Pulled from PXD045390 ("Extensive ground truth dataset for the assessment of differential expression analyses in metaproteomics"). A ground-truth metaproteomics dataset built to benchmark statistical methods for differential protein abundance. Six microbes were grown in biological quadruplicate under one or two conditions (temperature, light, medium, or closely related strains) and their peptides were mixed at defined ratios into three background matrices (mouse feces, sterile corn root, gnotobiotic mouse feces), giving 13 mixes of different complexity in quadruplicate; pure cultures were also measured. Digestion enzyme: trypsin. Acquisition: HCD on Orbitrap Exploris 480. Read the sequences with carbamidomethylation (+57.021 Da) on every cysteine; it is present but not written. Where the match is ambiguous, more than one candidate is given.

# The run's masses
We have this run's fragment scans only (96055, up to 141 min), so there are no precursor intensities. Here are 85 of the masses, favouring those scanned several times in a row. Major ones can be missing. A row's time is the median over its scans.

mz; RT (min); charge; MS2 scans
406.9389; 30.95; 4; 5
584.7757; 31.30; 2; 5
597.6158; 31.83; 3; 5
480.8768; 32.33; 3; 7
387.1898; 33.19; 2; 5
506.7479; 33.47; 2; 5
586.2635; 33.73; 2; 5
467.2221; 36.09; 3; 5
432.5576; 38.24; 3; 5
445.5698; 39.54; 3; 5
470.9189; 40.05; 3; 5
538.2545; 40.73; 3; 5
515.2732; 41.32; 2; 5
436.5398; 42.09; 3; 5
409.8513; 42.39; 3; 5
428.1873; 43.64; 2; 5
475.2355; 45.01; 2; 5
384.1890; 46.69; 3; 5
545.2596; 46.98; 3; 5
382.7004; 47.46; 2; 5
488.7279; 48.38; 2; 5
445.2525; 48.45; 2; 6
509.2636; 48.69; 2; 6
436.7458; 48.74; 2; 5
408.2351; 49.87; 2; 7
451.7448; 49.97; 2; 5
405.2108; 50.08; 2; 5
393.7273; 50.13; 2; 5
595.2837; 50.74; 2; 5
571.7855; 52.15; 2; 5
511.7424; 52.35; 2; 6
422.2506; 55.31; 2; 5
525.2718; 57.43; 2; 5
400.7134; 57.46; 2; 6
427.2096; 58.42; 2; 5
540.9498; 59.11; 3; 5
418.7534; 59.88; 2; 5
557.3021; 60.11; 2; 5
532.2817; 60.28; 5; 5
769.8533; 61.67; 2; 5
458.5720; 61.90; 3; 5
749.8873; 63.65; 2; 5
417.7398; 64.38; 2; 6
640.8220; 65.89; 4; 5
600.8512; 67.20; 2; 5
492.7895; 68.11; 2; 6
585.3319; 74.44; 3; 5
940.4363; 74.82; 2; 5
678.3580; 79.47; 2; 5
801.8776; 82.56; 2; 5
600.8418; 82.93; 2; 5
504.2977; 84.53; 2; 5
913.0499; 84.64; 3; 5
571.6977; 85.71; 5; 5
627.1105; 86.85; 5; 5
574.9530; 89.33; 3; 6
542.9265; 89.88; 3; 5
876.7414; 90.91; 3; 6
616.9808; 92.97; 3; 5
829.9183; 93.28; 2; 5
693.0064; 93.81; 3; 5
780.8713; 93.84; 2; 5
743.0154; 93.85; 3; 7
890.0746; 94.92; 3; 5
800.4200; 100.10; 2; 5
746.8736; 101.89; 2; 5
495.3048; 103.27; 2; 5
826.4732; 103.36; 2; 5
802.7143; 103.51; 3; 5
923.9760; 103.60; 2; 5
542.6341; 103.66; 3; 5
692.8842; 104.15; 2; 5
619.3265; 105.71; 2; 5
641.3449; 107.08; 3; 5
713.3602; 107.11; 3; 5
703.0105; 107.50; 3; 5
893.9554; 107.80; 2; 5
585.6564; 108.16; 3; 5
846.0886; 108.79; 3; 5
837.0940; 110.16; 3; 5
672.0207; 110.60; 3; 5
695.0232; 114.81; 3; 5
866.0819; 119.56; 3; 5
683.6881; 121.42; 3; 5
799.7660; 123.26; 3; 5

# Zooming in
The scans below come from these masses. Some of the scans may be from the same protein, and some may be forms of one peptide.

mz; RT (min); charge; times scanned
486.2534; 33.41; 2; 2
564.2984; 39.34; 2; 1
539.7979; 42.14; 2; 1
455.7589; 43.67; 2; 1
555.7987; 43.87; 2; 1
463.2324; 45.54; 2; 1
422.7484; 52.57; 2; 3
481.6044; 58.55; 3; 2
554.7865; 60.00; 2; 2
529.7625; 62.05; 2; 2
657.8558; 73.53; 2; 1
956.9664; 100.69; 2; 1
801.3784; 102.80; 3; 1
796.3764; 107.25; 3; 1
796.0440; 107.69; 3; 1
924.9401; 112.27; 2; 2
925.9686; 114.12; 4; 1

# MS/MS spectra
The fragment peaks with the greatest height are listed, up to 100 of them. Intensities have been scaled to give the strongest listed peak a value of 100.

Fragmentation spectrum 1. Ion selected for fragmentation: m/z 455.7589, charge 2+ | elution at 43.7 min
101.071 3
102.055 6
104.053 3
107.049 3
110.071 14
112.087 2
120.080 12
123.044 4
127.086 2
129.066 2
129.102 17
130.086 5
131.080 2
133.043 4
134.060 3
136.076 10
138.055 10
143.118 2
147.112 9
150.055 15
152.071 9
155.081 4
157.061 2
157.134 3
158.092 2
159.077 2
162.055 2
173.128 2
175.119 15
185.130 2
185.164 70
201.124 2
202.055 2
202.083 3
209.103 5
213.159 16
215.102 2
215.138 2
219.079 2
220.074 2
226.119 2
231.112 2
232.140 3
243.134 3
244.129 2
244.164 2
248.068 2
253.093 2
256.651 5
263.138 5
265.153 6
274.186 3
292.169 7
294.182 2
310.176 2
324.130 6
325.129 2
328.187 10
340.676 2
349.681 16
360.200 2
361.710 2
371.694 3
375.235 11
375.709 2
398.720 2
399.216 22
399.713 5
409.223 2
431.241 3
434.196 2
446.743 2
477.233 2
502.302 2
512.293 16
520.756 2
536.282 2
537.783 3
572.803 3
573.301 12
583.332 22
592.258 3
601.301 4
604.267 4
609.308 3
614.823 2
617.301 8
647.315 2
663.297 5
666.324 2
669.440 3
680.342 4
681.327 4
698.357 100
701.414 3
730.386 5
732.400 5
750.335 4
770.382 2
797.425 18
Annotation: y1+ +R (175.119) | y2+ +V (274.186) | y3+ +T (375.235) | y4+ +H (512.293) | y4++ (256.651) | y5+ +A (583.332) | y5++ (292.169) | y6+ +D (698.357) | y6++ (349.681) | y7+ +V (797.425) | b2+ +LV (213.159) | b3+ +D (328.187) | b5+ +AH (536.282) | y1-NH3+ (158.092) | y6-H2O+ (680.342) | y6-NH3+ (681.327) | y6-H2O++ (340.676) | b3-H2O+ (310.176) | a2+ (185.164) | int(TV-CO) (173.128) | int(TV) (201.124) | int(AH) (209.103) | int(VD) (215.102) | int(DAH) (324.130) | immonium H (110.071) | immonium R-NH3 (112.087)
Suggested sequence: LVDAHTVR
P(correct): 0.99
Source protein: Glutathione reductase (gor, Q1MFU0, Rhizobium johnstonii)

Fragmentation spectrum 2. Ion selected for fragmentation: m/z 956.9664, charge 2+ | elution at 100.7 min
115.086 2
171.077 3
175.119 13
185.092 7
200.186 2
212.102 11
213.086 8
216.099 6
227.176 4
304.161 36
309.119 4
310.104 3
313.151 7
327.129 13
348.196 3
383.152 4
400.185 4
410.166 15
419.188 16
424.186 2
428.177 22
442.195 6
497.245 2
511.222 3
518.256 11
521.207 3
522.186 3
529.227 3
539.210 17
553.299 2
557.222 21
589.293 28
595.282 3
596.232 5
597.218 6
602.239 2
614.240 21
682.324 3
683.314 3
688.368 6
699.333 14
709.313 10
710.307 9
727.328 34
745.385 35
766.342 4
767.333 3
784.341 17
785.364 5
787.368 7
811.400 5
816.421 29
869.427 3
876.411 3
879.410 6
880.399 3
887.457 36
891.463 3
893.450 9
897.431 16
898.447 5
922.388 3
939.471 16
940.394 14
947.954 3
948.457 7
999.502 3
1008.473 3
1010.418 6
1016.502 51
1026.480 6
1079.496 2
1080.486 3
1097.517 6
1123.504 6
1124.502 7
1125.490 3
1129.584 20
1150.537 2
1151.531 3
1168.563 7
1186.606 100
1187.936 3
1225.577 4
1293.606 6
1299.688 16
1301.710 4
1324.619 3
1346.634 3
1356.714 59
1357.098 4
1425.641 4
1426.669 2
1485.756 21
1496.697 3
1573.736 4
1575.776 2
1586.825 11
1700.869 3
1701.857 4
Annotation: y1+ +R (175.119) | y2+ +E (304.161) | y3+ +D (419.188) | y4+ +V (518.256) | y5+ +A (589.293) | y6+ +V (688.368) | y7+ +G (745.385) | y8+ +A (816.421) | y9+ +A (887.457) | y10+ +E (1016.502) | y11+ +L (1129.584) | y12+ +G (1186.606) | y13+ +L (1299.688) | y14+ +G (1356.714) | y15+ +E (1485.756) | b2+ +DP (213.086) | b3+ +N (327.129) | b4+ +T (428.177) | b5+ +E (557.222) | b6+ +G (614.240) | b7+ +L (727.328) | b8+ +G (784.341) | b9+ +L (897.431) | b10+ +E (1026.480) | b11+ +A (1097.517) | b13+ +AG (1225.577) | b3-H2O+ (309.119) | b3-NH3+ (310.104) | b4-H2O+ (410.166) | b5-H2O+ (539.210) | b6-H2O+ (596.232) | b6-NH3+ (597.218) | b7-H2O+ (709.313) | b7-NH3+ (710.307) | b8-H2O+ (766.342) | b9-H2O+ (879.410) | b9-NH3+ (880.399) | b10-H2O+ (1008.473) | b11-H2O+ (1079.496) | b11-NH3+ (1080.486) | b12-H2O+ (1150.537) | b12-NH3+ (1151.531) | a2+ (185.092) | a4+ (400.185) | a5+ (529.227) | a7+ (699.333) | prec-H2O++ (947.954) | prec-NH3++ (948.457) | int(PN) (212.102) | int(NT) (216.099) | int(PNT) (313.151) | int(PNTE) (442.195)
Suggested sequence: DPNTEGLGLEAAGVAVDER
P(correct): 0.99
Source protein: Glutathione reductase (gor, Q1MFU0, Rhizobium johnstonii)

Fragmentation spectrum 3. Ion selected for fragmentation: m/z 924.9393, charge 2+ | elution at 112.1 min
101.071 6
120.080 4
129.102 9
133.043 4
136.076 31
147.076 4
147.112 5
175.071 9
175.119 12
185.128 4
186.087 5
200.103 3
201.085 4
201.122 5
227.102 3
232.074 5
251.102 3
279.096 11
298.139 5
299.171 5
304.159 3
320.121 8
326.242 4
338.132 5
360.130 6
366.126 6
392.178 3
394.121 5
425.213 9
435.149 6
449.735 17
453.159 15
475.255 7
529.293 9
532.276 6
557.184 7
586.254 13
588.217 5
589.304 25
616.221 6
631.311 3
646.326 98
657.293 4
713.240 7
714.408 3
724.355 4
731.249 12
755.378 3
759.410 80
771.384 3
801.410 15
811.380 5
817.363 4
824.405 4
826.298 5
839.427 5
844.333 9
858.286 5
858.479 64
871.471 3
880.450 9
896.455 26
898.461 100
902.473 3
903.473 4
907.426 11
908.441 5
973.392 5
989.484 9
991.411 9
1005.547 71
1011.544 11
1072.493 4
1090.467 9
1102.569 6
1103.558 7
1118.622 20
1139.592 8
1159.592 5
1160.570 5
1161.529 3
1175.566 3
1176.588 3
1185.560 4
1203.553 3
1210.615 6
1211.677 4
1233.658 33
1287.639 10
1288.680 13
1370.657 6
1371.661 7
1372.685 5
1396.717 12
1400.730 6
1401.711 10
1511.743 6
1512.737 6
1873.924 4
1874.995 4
Annotation: y1+ +R (175.119) | y5+ (475.255) | y6+ +G (532.276) | y7+ +G (589.304) | y8+ +G (646.326) | y9+ +I (759.410) | y10+ +V (858.479) | y11+ +F (1005.547) | y12+ +L (1118.622) | y13+ +D (1233.658) | y14+ +Y (1396.717) | y15+ +D (1511.743) | b2+ +SS (175.071) | b3+ +Y (338.132) | b4+ +D (453.159) | b5+ +Y (616.221) | b6+ +D (731.249) | b7+ +L (844.333) | b8+ +F (991.411) | b9+ +V (1090.467) | b10+ +I (1203.553) | b3-H2O+ (320.121) | b4-H2O+ (435.149) | b6-H2O+ (713.240) | b8-H2O+ (973.392) | b10-H2O+ (1185.560) | a2+ (147.076) | int(SY) (251.102) | int(YD) (279.096) | int(SYD) (366.126) | int(YDL) (392.178) | int(DYD) (394.121) | int(YDYD) (557.184) | immonium F (120.080) | immonium Y (136.076) | y15+ 13C (1512.737)
Suggested sequence: SSYDYDLFVIGGGSGGVR
P(correct): 0.99
Source protein: Glutathione reductase (gor, Q1MFU0, Rhizobium johnstonii)
Likely also present: KTGIEPEAYLGQICAQLPPSALEER, 3+, precursor 924.14. Ions: y2+ (304.159) | b5+ (529.293) | y7+ (801.410) | y8+ (898.461) | b9+ (989.484) | y9+ (1011.544) | b10+ (1102.569) | b11+ (1159.592) | b13+ (1400.730)

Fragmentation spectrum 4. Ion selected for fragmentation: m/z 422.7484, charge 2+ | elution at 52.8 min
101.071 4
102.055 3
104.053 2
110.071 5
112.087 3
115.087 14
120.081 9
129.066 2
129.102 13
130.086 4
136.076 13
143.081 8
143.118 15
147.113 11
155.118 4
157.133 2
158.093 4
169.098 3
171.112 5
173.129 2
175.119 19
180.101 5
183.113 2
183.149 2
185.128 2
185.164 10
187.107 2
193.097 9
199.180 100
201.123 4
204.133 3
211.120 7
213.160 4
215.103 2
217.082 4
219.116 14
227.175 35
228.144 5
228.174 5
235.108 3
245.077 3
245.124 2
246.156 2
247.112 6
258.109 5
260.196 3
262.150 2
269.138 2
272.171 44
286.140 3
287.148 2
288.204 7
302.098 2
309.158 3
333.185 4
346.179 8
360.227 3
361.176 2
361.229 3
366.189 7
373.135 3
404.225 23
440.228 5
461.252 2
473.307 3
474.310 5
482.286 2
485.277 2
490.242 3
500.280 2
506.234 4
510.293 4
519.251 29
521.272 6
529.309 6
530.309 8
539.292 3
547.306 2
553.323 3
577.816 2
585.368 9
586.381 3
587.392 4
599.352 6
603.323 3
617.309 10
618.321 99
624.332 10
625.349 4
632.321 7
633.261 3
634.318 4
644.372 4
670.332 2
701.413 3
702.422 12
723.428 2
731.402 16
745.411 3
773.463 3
Annotation: y1+ +R (175.119) | y2+ +S (262.150) | y3+ +A (333.185) | y4+ +A (404.225) | y5+ +D (519.251) | y6+ +V (618.321) | y7+ +I (731.402) | b2+ +LI (227.175) | y1-NH3+ (158.093) | y2-NH3+ (245.124) | a2+ (199.180) | int(AA-CO) (115.087) | int(AA) (143.081) | int(IV-CO) (185.164) | int(VD-CO) (187.107) | int(IV) (213.160) | int(VD) (215.103) | int(DAA) (258.109) | int(VDA) (286.140) | immonium R-NH3 (112.087)
Suggested sequence: LIVDAASR
P(correct): 0.65
Runners-up: LLVDAASR (confidence 0.30)
Source protein: Glutathione reductase (gor, Q1MFU0, Rhizobium johnstonii)

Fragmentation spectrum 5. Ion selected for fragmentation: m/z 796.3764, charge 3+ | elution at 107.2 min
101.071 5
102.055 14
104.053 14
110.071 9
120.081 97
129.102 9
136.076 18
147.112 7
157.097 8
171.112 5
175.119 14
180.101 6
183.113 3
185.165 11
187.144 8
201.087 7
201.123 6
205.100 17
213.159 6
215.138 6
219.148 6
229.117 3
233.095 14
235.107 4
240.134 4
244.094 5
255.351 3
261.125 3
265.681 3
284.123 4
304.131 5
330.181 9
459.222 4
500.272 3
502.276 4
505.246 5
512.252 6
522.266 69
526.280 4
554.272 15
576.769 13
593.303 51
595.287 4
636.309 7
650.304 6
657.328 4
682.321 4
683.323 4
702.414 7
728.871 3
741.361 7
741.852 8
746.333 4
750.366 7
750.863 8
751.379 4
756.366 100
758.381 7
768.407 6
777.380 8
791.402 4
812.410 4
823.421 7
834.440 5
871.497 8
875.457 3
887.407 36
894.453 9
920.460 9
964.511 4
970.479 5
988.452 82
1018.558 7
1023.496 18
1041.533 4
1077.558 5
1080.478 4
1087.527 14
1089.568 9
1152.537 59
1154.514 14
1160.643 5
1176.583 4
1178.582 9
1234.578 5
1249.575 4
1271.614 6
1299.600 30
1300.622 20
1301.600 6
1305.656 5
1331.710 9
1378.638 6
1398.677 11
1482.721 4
Annotation: y1+ +R (175.119) | y4+ +PSY (522.266) | y5+ +A (593.303) | y6+ +Y (756.366) | y7+ +M (887.407) | y8+ +T (988.452) | y9+ +V (1087.527) | y10+ +F (1234.578) | y11++ +E (682.321) | b2+ +TM (233.095) | b3+ +A (304.131) | b5+ +LH (554.272) | b8+ +PTA (823.421) | b9+ +A (894.453) | b10+ +E (1023.496) | b10++ (512.252) | b11+ +E (1152.537) | b11++ (576.769) | b12+ +F (1299.600) | b12++ (650.304) | b13+ +V (1398.677) | b14++ +T (750.366) | y4-NH3+ (505.246) | b14-H2O++ (741.361) | a2+ (205.100) | a5+ (526.280) | a12+ (1271.614) | int(VT-H2O) (183.113) | int(AE) (201.087) | int(VT) (201.123) | int(YA) (235.107) | immonium E (102.055) | immonium M (104.053) | immonium H (110.071) | immonium F (120.081) | immonium Y (136.076) | b14++ 13C (750.863)
Suggested sequence: TMALHPTAAEEFVTMYAPSYR at M+1
P(correct): 0.99
Source protein: Glutathione reductase (gor, Q1MFU0, Rhizobium johnstonii)

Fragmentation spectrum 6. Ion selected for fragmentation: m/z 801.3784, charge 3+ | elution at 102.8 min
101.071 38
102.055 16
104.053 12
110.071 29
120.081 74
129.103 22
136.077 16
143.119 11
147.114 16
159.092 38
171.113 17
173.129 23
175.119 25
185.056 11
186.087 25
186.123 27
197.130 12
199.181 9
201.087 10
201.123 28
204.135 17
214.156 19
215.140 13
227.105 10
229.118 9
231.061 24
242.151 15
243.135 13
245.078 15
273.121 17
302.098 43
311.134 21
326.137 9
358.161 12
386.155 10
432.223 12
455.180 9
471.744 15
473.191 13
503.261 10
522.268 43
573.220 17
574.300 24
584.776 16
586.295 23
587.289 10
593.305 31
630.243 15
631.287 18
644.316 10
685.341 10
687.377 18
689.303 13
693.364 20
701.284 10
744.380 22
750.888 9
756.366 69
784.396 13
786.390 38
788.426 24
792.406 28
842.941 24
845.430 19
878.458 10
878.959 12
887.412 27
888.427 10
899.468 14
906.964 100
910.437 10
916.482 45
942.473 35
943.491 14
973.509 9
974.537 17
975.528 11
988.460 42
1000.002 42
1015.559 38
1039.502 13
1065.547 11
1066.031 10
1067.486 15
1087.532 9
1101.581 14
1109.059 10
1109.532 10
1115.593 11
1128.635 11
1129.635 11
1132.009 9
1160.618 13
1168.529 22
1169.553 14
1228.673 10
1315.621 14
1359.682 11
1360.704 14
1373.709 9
Annotation: y1+ +R (175.119) | y4+ +PSY (522.268) | y5+ +A (593.305) | y6+ +Y (756.366) | y7+ +M (887.412) | y8+ +T (988.460) | y9+ +V (1087.532) | b9+ (910.437) | b10+ +E (1039.502) | b11+ +E (1168.529) | b11++ (584.776) | b12+ +F (1315.621) | immonium E (102.055) | immonium M (104.053) | immonium H (110.071) | immonium F (120.081) | immonium Y (136.077)
Suggested sequence: TM(ox)ALHPTAAEEFVTMYAPSYR
P(correct): 0.99
Source protein: Glutathione reductase (gor, Q1MFU0, Rhizobium johnstonii)
Likely also present: EVDELVQTIAAGAER, 2+, precursor 800.91. Ions: b2+ (229.118) | y4+ (432.223) | b4+ (473.191) | y5+ (503.261) | y6+ (574.300) | b6+ (685.341) | y7+ (687.377) | y8+ (788.426) | y9+ (916.482) | y10+ (1015.559) | y11+ (1128.635)

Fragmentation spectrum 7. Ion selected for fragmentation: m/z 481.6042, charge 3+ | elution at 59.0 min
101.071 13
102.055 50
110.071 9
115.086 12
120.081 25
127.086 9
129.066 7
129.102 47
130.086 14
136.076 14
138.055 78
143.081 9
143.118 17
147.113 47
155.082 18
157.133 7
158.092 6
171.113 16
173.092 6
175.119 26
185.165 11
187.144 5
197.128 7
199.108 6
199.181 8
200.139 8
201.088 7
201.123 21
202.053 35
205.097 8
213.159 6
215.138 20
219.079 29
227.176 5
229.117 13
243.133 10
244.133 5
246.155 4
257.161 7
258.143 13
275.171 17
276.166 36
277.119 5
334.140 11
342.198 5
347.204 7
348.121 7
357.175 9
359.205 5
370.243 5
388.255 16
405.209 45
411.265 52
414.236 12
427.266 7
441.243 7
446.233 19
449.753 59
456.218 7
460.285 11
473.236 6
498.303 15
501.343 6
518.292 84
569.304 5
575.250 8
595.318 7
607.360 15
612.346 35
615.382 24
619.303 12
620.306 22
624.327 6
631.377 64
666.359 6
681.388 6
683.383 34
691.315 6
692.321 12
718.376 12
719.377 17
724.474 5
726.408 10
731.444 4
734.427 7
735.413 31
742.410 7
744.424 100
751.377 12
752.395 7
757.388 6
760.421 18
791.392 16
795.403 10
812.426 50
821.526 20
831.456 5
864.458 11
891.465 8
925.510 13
Annotation: y1+ +R (175.119) | y2+ +T (276.166) | y3+ +E (405.209) | y4+ +L (518.292) | y5+ +I (631.377) | y6+ +E (760.421) | y7+ +A (831.456) | b4+ (370.243) | b5+ +G (427.266) | b6+ +A (498.303) | b7+ +N (612.346) | b8+ +A (683.383) | b8++ (342.198) | b9+ +E (812.426) | b10+ +I (925.510) | y1-NH3+ (158.092) | y6-H2O+ (742.410) | b7-NH3+ (595.318) | b8-NH3+ (666.359) | b9-NH3+ (795.403) | immonium E (102.055)
Suggested sequence: KGLAGANAEILETR
P(correct): 0.99
Source protein: Glutathione reductase (gor, Q1MFU0, Rhizobium johnstonii)
Likely also present: AM(ox)ENLLQK, 2+, precursor 481.75. Ions: y1+ (147.113) | b2+ (219.079) | y2+ (275.171) | b3+ (348.121) | y3+ (388.255) | b5+ (575.250) | y5+ (615.382) | y6+ (744.424) | y7+ (891.465)

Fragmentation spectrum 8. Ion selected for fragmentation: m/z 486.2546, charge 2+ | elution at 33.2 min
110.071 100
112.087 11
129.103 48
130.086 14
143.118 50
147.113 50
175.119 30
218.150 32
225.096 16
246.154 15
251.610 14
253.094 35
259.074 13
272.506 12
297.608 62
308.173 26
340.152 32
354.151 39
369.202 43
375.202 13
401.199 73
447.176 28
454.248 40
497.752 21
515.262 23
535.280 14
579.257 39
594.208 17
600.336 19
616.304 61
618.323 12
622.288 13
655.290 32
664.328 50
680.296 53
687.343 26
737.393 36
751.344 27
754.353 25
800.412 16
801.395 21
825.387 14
Annotation: y1+ +K (147.113) | y2+ +A (218.150) | y6+ (664.328) | y7+ +H (801.395) | y7++ (401.199) | b3+ +GLH (308.173) | b6+ +EAM(ox) (655.290) | b7+ +V (754.353) | b8+ +A (825.387) | y1-H2O+ (129.103) | y1-NH3+ (130.086) | y6-CH4SO+ (600.336) | y7-CH4SO+ (737.393) | y7-CH4SO++ (369.202) | a2+ (143.118) | immonium H (110.071)
Suggested sequence: GLHEAM(ox)VAK
P(correct): 0.98
Source protein: Glutathione reductase (gor, Q1MFU0, Rhizobium johnstonii)
Likely also present: DHGHM(ox)LATGM(ox)EAR, 3+, precursor 486.55. Ions: y1+ (175.119) | y2+ (246.154) | b2+ (253.094) | y3+ (375.202) | b4+ (447.176) | y5+ (579.257) | b5+ (594.208) | y7+ (751.344)

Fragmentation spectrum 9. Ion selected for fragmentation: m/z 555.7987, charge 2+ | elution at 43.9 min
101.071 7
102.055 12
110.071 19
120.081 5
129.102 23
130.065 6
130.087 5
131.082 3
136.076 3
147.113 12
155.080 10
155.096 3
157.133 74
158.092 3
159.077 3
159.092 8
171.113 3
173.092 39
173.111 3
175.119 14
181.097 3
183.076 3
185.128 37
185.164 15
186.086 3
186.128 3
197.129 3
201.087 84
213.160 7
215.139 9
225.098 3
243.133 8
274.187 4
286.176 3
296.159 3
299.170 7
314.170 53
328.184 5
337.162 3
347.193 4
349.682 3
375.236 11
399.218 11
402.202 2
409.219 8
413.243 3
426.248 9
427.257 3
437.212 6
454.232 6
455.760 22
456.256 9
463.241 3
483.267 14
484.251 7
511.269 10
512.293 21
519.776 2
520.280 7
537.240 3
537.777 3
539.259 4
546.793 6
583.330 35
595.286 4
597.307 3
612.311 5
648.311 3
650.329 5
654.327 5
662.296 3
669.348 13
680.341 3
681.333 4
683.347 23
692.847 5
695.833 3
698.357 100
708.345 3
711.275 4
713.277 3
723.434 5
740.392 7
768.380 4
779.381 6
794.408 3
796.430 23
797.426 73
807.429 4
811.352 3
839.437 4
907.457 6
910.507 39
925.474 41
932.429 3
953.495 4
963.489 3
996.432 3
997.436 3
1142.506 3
Against scan 1, this peptide measures about 200.08 Da heavier. The peaks in common include scan 1's y1+, y2+, y3+, y4+, y5+, y6+, y6++ and y7+. Shifted by that mass: that scan's b2+ to 413.243 (b4+ here).
Annotation: y1+ +R (175.119) | y2+ +V (274.187) | y3+ +T (375.236) | y4+ +H (512.293) | y5+ +A (583.330) | y6+ +D (698.357) | y6++ (349.682) | y7+ +V (797.426) | y7++ (399.218) | y8+ +L (910.507) | y8++ (455.760) | y9++ +E (520.280) | b2+ +AE (201.087) | b3+ +L (314.170) | b4+ +V (413.243) | y1-NH3+ (158.092) | y6-H2O+ (680.341) | y6-NH3+ (681.333) | y9-H2O++ (511.269) | b2-H2O+ (183.076) | b3-H2O+ (296.159) | a2+ (173.092) | a3+ (286.176) | prec-H2O++ (546.793) | int(LV-CO) (185.164) | int(LV) (213.160) | int(EL-CO) (215.139) | int(EL) (243.133) | int(LVD) (328.184) | int(AHTV) (409.219) | immonium E (102.055) | immonium H (110.071)
Suggested sequence: AELVDAHTVR
P(correct): 0.99
Source protein: Glutathione reductase (gor, Q1MFU0, Rhizobium johnstonii)
Likely also present: SARPGQGNASTDKNVAWGPGPR, 4+, precursor 556.53. Ions: b2+ (159.077) | y4+ (426.248) | y5+ (483.267) | b6+ (597.307) | b7+ (654.327) | y6+ (669.348) | b8+ (768.380) | y9+ (953.495)

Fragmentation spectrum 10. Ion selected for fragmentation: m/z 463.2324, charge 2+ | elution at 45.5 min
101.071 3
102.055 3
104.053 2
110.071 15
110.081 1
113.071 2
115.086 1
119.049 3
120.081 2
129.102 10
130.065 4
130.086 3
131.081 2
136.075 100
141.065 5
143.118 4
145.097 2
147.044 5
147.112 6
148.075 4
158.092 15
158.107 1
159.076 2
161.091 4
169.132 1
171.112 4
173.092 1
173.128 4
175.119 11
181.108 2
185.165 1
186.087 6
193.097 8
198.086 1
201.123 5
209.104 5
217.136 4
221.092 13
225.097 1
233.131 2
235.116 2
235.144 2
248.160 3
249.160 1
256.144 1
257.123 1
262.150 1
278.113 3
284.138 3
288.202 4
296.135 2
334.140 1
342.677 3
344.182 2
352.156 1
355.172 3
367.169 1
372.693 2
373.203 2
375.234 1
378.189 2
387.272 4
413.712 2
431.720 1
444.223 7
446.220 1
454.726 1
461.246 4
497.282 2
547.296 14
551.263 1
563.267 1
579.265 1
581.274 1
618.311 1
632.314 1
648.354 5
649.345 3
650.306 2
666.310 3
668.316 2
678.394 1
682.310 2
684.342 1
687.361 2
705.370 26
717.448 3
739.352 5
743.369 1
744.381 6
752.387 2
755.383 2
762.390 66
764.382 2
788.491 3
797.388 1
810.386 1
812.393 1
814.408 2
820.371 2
Annotation: y1+ +R (175.119) | y2+ +I (288.202) | y3+ +V (387.272) | y4+ +C (547.296) | y5+ +T (648.354) | y6+ +G (705.370) | y7+ +G (762.390) | b2+ +YG (221.092) | b3+ +G (278.113) | y1-NH3+ (158.092) | y6-H2O+ (687.361) | y6-H2O++ (344.182) | y7-H2O+ (744.381) | y7-H2O++ (372.693) | a2+ (193.097) | int(GT-CO) (131.081) | int(GT-H2O) (141.065) | int(GT) (159.076) | immonium Y (136.075)
Suggested sequence: YGGTCVIR
P(correct): 0.99
Source protein: Glutathione reductase (gor, Q1MFU0, Rhizobium johnstonii)
Likely also present: NAASHPWAA, 2+, precursor 462.72. Ions: y2+ (161.091) | b2+ (186.087) | b3+ (257.123) | y4+ (444.223) | y6+ (668.316) | y7+ (739.352) | y8+ (810.386)

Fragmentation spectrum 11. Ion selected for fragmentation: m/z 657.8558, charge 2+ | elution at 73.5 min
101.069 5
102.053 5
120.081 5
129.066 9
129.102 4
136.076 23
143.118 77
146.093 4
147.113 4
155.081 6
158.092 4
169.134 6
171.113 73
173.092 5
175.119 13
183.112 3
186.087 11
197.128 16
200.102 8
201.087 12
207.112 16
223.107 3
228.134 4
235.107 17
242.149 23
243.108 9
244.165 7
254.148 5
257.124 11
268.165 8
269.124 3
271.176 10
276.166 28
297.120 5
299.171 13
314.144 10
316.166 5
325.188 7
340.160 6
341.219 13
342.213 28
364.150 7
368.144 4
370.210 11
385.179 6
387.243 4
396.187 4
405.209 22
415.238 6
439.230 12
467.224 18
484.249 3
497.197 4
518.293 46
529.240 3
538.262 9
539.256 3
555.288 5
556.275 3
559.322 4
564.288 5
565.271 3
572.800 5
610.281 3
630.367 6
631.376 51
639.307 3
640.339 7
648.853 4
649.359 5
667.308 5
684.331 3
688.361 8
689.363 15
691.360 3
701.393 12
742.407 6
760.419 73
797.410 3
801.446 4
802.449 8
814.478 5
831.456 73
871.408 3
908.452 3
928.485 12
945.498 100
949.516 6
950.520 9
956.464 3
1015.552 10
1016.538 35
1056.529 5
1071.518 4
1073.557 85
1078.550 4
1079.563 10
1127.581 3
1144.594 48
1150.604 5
Against scan 7, the neutral mass is about 128.09 Da lighter. Recurring here: scan 7's y1+, y2+, y3+, y4+, y5+, y6+ and y7+. Moved by the same mass: that scan's b4+ to 242.149 (b3+ here), b5+ to 299.171 (b4+ here), b6+ to 370.210 (b5+ here), b7+ to 484.249 (b6+ here), b8+ to 555.288 (b7+ here).
Annotation: y1+ +R (175.119) | y2+ +T (276.166) | y3+ +E (405.209) | y4+ +L (518.293) | y5+ +I (631.376) | y6+ +E (760.419) | y7+ +A (831.456) | y8+ +N (945.498) | y9+ +A (1016.538) | y10+ +G (1073.557) | y11+ +A (1144.594) | y11++ (572.800) | b2+ +GL (171.113) | b3+ +A (242.149) | b4+ +G (299.171) | b5+ +A (370.210) | b6+ +N (484.249) | b7+ +A (555.288) | b8+ +E (684.331) | b9+ +I (797.410) | y1-NH3+ (158.092) | y6-H2O+ (742.407) | y10-NH3+ (1056.529) | y11-NH3++ (564.288) | b6-NH3+ (467.224) | b7-NH3+ (538.262) | b8-NH3+ (667.308) | a2+ (143.118) | a4+ (271.176) | a5+ (342.213) | prec-H2O++ (648.853) | int(AG-CO) (101.069) | int(AG) (129.066) | int(AE-CO) (173.092) | int(AN) (186.087) | int(AGA) (200.102) | int(AE) (201.087) | int(GAN) (243.108) | int(ANA) (257.124) | int(AGAN) (314.144) | immonium E (102.053) | prec-H2O++ 13C (649.359)
Suggested sequence: GLAGANAEILETR
P(correct): 0.99
Source protein: Glutathione reductase (gor, Q1MFU0, Rhizobium johnstonii)

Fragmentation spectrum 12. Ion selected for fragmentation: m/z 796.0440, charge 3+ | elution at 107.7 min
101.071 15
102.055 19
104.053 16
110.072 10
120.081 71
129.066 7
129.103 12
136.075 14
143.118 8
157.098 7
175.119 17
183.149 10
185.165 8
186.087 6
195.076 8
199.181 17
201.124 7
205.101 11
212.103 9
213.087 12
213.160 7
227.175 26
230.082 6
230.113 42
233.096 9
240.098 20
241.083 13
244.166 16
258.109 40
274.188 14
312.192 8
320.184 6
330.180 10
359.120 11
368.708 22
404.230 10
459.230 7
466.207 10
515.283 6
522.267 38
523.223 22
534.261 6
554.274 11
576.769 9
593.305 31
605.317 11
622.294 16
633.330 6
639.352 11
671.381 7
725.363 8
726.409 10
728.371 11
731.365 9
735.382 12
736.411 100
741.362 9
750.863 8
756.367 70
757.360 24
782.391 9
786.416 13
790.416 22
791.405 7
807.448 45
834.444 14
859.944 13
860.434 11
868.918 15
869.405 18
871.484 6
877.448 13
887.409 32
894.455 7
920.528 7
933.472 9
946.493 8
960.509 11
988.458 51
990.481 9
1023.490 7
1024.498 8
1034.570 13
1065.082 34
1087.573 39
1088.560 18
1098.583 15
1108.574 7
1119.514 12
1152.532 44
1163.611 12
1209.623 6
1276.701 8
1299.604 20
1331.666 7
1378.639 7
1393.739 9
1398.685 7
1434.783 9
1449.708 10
Compared with scan 6, the neutral mass is about 16.00 Da lighter. The peaks in common include scan 6's y1+, y4+, y5+, y6+, y7+ and y8+. Moved by the same mass, divided by the ion's charge: scan 6's b10+ to 1023.490, b11+ to 1152.532, b11++ to 576.769, b12+ to 1299.604.
Annotation: y1+ +R (175.119) | y4+ +PSY (522.267) | y5+ +A (593.305) | y6+ +Y (756.367) | y7+ +M (887.409) | y8+ +T (988.458) | b2+ +TM (233.096) | b5+ +ALH (554.274) | b9+ (894.455) | b10+ +E (1023.490) | b11+ +E (1152.532) | b11++ (576.769) | b12+ +F (1299.604) | b13+ +V (1398.685) | y7-H2O+ (869.405) | b14-H2O++ (741.362) | a2+ (205.101) | immonium E (102.055) | immonium M (104.053) | immonium H (110.072) | immonium F (120.081) | immonium Y (136.075) | b10+ 13C (1024.498)
Suggested sequence: TMALHPTAAEEFVTMYAPSYR
P(correct): 0.99
Source protein: Glutathione reductase (gor, Q1MFU0, Rhizobium johnstonii)
Likely also present: QEPLTVFHSALENIAPHVEVR, 3+, precursor 796.09. Ions: b2+ (258.109) | y2+ (274.188) | y6+ (736.411) | y7+ (807.448) | y8+ (920.528) | y9+ (1034.570) | y10+ (1163.611) | y11+ (1276.701)

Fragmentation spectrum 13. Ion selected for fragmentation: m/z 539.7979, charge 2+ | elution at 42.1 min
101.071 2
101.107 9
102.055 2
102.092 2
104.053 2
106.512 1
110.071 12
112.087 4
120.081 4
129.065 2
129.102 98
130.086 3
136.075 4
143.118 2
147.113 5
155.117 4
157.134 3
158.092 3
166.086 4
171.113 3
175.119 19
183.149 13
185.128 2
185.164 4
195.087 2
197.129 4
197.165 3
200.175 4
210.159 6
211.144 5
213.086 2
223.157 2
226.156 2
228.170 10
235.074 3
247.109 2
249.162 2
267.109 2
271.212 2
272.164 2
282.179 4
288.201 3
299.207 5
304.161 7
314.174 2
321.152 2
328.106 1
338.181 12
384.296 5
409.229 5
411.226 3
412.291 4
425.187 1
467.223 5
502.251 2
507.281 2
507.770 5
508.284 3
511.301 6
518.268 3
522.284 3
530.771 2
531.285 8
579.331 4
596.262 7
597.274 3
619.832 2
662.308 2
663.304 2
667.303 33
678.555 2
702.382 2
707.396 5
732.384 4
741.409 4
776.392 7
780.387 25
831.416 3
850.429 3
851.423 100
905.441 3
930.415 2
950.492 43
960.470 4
Annotation: y1+ +R (175.119) | y2+ +Y (338.181) | y3+ +E (467.223) | y4+ +E (596.262) | y5+ +A (667.303) | y6+ +I (780.387) | y7+ +A (851.423) | y8+ +V (950.492) | b2+ +KV (228.170) | b3+ +A (299.207) | b4+ +I (412.291) | b7+ +AEE (741.409) | y1-NH3+ (158.092) | y2-NH3+ (321.152) | b2-H2O+ (210.159) | b2-NH3+ (211.144) | b3-NH3+ (282.179) | a1+ (101.107) | a2+ (200.175) | a3+ (271.212) | a4+ (384.296) | prec-NH3++ (531.285) | int(VA-CO) (143.118) | int(AI-CO) (157.134) | int(VA) (171.113) | int(AI) (185.128) | immonium E (102.055) | immonium R-NH3 (112.087) | immonium Y (136.075)
Suggested sequence: KVAIAEEYR
P(correct): 0.99
Source protein: Glutathione reductase (gor, Q1MFU0, Rhizobium johnstonii)

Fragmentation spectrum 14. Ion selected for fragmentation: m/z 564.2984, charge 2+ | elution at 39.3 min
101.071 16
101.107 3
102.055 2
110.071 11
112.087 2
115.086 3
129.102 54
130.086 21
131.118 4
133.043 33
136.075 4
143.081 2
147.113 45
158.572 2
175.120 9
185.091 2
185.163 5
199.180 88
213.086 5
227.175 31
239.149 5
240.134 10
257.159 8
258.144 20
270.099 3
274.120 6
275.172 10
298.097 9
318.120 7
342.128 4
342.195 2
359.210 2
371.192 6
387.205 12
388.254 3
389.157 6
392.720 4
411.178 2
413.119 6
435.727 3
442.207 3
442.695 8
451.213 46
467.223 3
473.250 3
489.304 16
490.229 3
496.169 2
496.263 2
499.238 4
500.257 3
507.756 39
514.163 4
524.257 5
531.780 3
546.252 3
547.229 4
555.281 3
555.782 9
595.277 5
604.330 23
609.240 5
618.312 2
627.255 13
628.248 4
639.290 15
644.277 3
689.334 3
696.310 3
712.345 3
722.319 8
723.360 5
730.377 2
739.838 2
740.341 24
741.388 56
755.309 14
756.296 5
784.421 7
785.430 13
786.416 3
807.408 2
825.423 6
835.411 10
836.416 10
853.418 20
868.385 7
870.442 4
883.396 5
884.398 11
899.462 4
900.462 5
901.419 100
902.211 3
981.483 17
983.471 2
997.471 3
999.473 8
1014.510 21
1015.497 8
Annotation: y1+ +K (147.113) | y2+ +Q (275.172) | y3+ +L (388.254) | y4+ +T (489.304) | y5+ +D (604.330) | y6+ +H (741.388) | y7+ +C (901.419) | y7++ (451.213) | y8+ +L (1014.510) | y8++ (507.756) | b2+ +IL (227.175) | b3+ +C (387.205) | b5+ +HD (639.290) | b6+ +T (740.341) | b7+ +L (853.418) | b8+ +Q (981.483) | y1-H2O+ (129.102) | y1-NH3+ (130.086) | y2-H2O+ (257.159) | y2-NH3+ (258.144) | y7-NH3+ (884.398) | y7-H2O++ (442.207) | y7-NH3++ (442.695) | y8-NH3+ (997.471) | y8-NH3++ (499.238) | b7-H2O+ (835.411) | a2+ (199.180) | a3+ (359.210) | a6+ (712.345) | a7+ (825.423) | prec-NH3++ (555.782) | int(LC) (274.120) | int(CH) (298.097) | int(LCH) (411.178) | int(HDTL) (467.223) | immonium Q (101.071) | immonium K (101.107) | immonium H (110.071) | immonium C(cam) (133.043) | b7-H2O+ 13C (836.416)
Suggested sequence: ILCHDTLQK
P(correct): 0.99
Source protein: Glutathione reductase (gor, Q1MFU0, Rhizobium johnstonii)

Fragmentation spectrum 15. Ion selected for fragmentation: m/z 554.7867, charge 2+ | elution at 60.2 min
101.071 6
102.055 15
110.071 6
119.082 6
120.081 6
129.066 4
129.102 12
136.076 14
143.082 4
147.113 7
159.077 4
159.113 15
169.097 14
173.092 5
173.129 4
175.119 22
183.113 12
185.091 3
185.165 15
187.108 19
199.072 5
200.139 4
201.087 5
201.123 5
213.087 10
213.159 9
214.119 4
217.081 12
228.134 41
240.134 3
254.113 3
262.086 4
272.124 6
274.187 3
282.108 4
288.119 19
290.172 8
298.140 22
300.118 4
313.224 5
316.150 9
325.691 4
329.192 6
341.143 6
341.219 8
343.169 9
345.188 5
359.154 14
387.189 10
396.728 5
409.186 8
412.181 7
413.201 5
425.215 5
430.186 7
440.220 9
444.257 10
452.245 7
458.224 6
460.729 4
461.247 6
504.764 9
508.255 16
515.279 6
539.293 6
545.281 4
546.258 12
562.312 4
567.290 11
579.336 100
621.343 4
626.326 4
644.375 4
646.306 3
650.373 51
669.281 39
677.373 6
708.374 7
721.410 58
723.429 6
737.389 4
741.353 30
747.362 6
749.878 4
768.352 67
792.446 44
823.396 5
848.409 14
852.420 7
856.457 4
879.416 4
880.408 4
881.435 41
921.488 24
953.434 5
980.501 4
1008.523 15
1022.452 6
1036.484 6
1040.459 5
Annotation: y1+ +R (175.119) | y3+ +YS (425.215) | y5+ +DE (669.281) | y6+ +V (768.352) | y7+ +I (881.435) | y8+ +V (980.501) | b2+ +GA (129.066) | b3+ +V (228.134) | b4+ +I (341.219) | a2+ (101.071) | a3+ (200.139) | a4+ (313.224) | immonium E (102.055) | immonium Y (136.076)
Suggested sequence: GAVIVDEYSR
P(correct): 0.99
Source protein: Glutathione reductase (gor, Q1MFU0, Rhizobium johnstonii)
Likely also present: RGEPVSDPDSIVSM(ox)R, 3+, precursor 554.27. Ions: y3+ (409.186) | y4+ (508.255) | b5+ (539.293) | y5+ (621.343) | b6+ (626.326) | y6+ (708.374) | b7+ (741.353) | y7+ (823.396) | b9+ (953.434) | b10+ (1040.459)

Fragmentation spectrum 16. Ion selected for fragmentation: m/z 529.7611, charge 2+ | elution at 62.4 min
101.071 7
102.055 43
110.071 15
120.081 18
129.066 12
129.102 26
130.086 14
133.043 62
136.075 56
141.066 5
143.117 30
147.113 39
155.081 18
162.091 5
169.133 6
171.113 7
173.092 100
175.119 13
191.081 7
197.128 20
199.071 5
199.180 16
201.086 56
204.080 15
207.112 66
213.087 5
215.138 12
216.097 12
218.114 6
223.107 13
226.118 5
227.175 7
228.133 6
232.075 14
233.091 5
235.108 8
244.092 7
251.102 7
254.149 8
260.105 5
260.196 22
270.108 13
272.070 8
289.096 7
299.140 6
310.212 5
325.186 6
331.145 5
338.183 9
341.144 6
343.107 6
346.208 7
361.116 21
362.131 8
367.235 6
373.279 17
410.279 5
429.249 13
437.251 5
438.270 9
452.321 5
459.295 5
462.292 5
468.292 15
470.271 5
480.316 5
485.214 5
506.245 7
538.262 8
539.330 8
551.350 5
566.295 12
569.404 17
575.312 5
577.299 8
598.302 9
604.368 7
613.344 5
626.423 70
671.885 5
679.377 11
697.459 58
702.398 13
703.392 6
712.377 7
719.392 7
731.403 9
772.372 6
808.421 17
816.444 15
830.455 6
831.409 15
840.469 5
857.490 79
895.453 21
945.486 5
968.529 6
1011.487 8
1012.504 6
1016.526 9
Annotation: y1+ +R (175.119) | y2+ +Y (338.183) | y3+ +V (437.251) | y4+ +E (566.295) | y5+ +L (679.377) | y6+ +E (808.421) | y7+ +S (895.453) | b2+ +YS (251.102) | b2-H2O+ (233.091) | b3-H2O+ (362.131) | a2+ (223.107) | immonium E (102.055) | immonium Y (136.075)
Suggested sequence: YSELEVYR
P(correct): 0.90
Source protein: Glutathione reductase (gor, Q1MFU0, Rhizobium johnstonii)
Likely also present: AECAGPVLLK, 2+, precursor 529.29. Ions: y1+ (147.113) | b2+ (201.086) | y2+ (260.196) | b3+ (361.116) | y3+ (373.279) | y5+ (569.404) | y6+ (626.423) | y7+ (697.459) | y8+ (857.490)

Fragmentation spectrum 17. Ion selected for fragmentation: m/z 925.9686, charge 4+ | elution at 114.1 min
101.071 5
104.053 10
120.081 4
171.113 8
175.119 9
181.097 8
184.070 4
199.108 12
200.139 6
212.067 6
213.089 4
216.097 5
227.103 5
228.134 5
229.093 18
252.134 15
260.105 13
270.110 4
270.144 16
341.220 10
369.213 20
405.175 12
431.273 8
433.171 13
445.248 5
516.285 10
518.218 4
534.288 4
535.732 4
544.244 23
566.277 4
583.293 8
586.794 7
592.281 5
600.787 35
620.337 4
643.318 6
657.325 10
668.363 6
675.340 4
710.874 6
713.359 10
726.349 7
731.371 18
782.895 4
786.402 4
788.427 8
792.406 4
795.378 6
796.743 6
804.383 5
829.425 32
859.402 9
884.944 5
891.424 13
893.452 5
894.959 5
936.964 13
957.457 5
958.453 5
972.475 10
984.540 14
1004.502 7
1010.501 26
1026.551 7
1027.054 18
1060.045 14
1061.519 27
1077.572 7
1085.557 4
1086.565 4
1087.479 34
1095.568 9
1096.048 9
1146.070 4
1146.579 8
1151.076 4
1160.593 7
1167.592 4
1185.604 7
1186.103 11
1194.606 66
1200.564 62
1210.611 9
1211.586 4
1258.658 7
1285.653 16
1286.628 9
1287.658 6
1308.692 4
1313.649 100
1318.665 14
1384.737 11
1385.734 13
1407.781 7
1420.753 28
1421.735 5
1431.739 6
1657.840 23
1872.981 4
Annotation: y1+ +R (175.119) | y4+ +AGK (431.273) | y6+ +ED (675.340) | y7+ +E (804.383) | y8+ +S (891.424) | y9+ +L (1004.502) | y10+ +G (1061.519) | y11+ +V (1160.593) | y13+ +GT (1318.665) | y14+ +I (1431.739) | y16+ +PE (1657.840) | y16++ (829.425) | y17++ +Q (893.452) | y18++ +S (936.964) | y19++ +F (1010.501) | y20++ +V (1060.045) | y21++ +A (1095.568) | y22++ +T (1146.070) | y23++ +P (1194.606) | y23+++ (796.743) | b2+ +NN (229.093) | b5+ +PTR (583.293) | b7+ +PD (795.378) | b8+ +Y (958.453) | b9+ +E (1087.479) | b9++ (544.244) | b10+ +L (1200.564) | b10++ (600.787) | b11+ +I (1313.649) | b11++ (657.325) | y17-NH3++ (884.944) | y21-H2O++ (1086.565) | y23-H2O++ (1185.604) | y23-NH3++ (1186.103) | b2-NH3+ (212.067) | b5-NH3+ (566.277) | b9-NH3++ (535.732) | b10-NH3++ (592.281) | b14-H2O++ (782.895) | a11+ (1285.653) | int(AV) (171.113) | int(PT-H2O) (181.097) | int(PT) (199.108) | int(PD) (213.089) | int(SQ) (216.097) | int(PE) (227.103) | int(PTA-H2O) (252.134) | int(PTA) (270.144) | int(PTAV) (369.213) | int(PTAVF) (516.285) | immonium Q (101.071) | immonium F (120.081) | y22++ 13C (1146.579)
Suggested sequence: NNPTRPDYELIPTAVFSQPEIGTVGLSEEDAGKR
P(correct): 0.99
Source protein: Glutathione reductase (gor, Q1MFU0, Rhizobium johnstonii)

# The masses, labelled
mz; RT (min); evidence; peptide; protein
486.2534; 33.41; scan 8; GLHEAM(ox)VAK; gor
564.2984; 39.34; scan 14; ILCHDTLQK; gor
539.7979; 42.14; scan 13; KVAIAEEYR; gor
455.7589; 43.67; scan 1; LVDAHTVR; gor
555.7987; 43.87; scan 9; AELVDAHTVR; gor
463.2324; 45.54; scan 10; YGGTCVIR; gor
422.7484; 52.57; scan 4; LIVDAASR (I or L uncertain); gor
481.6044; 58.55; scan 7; KGLAGANAEILETR; gor
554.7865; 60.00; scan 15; GAVIVDEYSR; gor
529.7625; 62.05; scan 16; YSELEVYR; gor
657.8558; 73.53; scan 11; GLAGANAEILETR; gor
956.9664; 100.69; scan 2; DPNTEGLGLEAAGVAVDER; gor
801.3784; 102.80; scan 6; TM(ox)ALHPTAAEEFVTMYAPSYR; gor
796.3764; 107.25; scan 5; TMALHPTAAEEFVTMYAPSYR at M+1; gor
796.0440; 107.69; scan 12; TMALHPTAAEEFVTMYAPSYR; gor
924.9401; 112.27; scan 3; SSYDYDLFVIGGGSGGVR; gor
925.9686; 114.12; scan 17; NNPTRPDYELIPTAVFSQPEIGTVGLSEEDAGKR; gor

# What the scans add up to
- Scans 1, 2, 3, 4, 5, 6, 7, 8, 9, 10, 11, 12, 13, 14, 15, 16 and 17: 15 peptides of Glutathione reductase (gor, Q1MFU0, Rhizobium johnstonii). These scans cover residues 2-19, 30-46, 101-124, 216-224, 228-236, 266-294, 330-371, 392-399 and 434-454 of its 461 residues.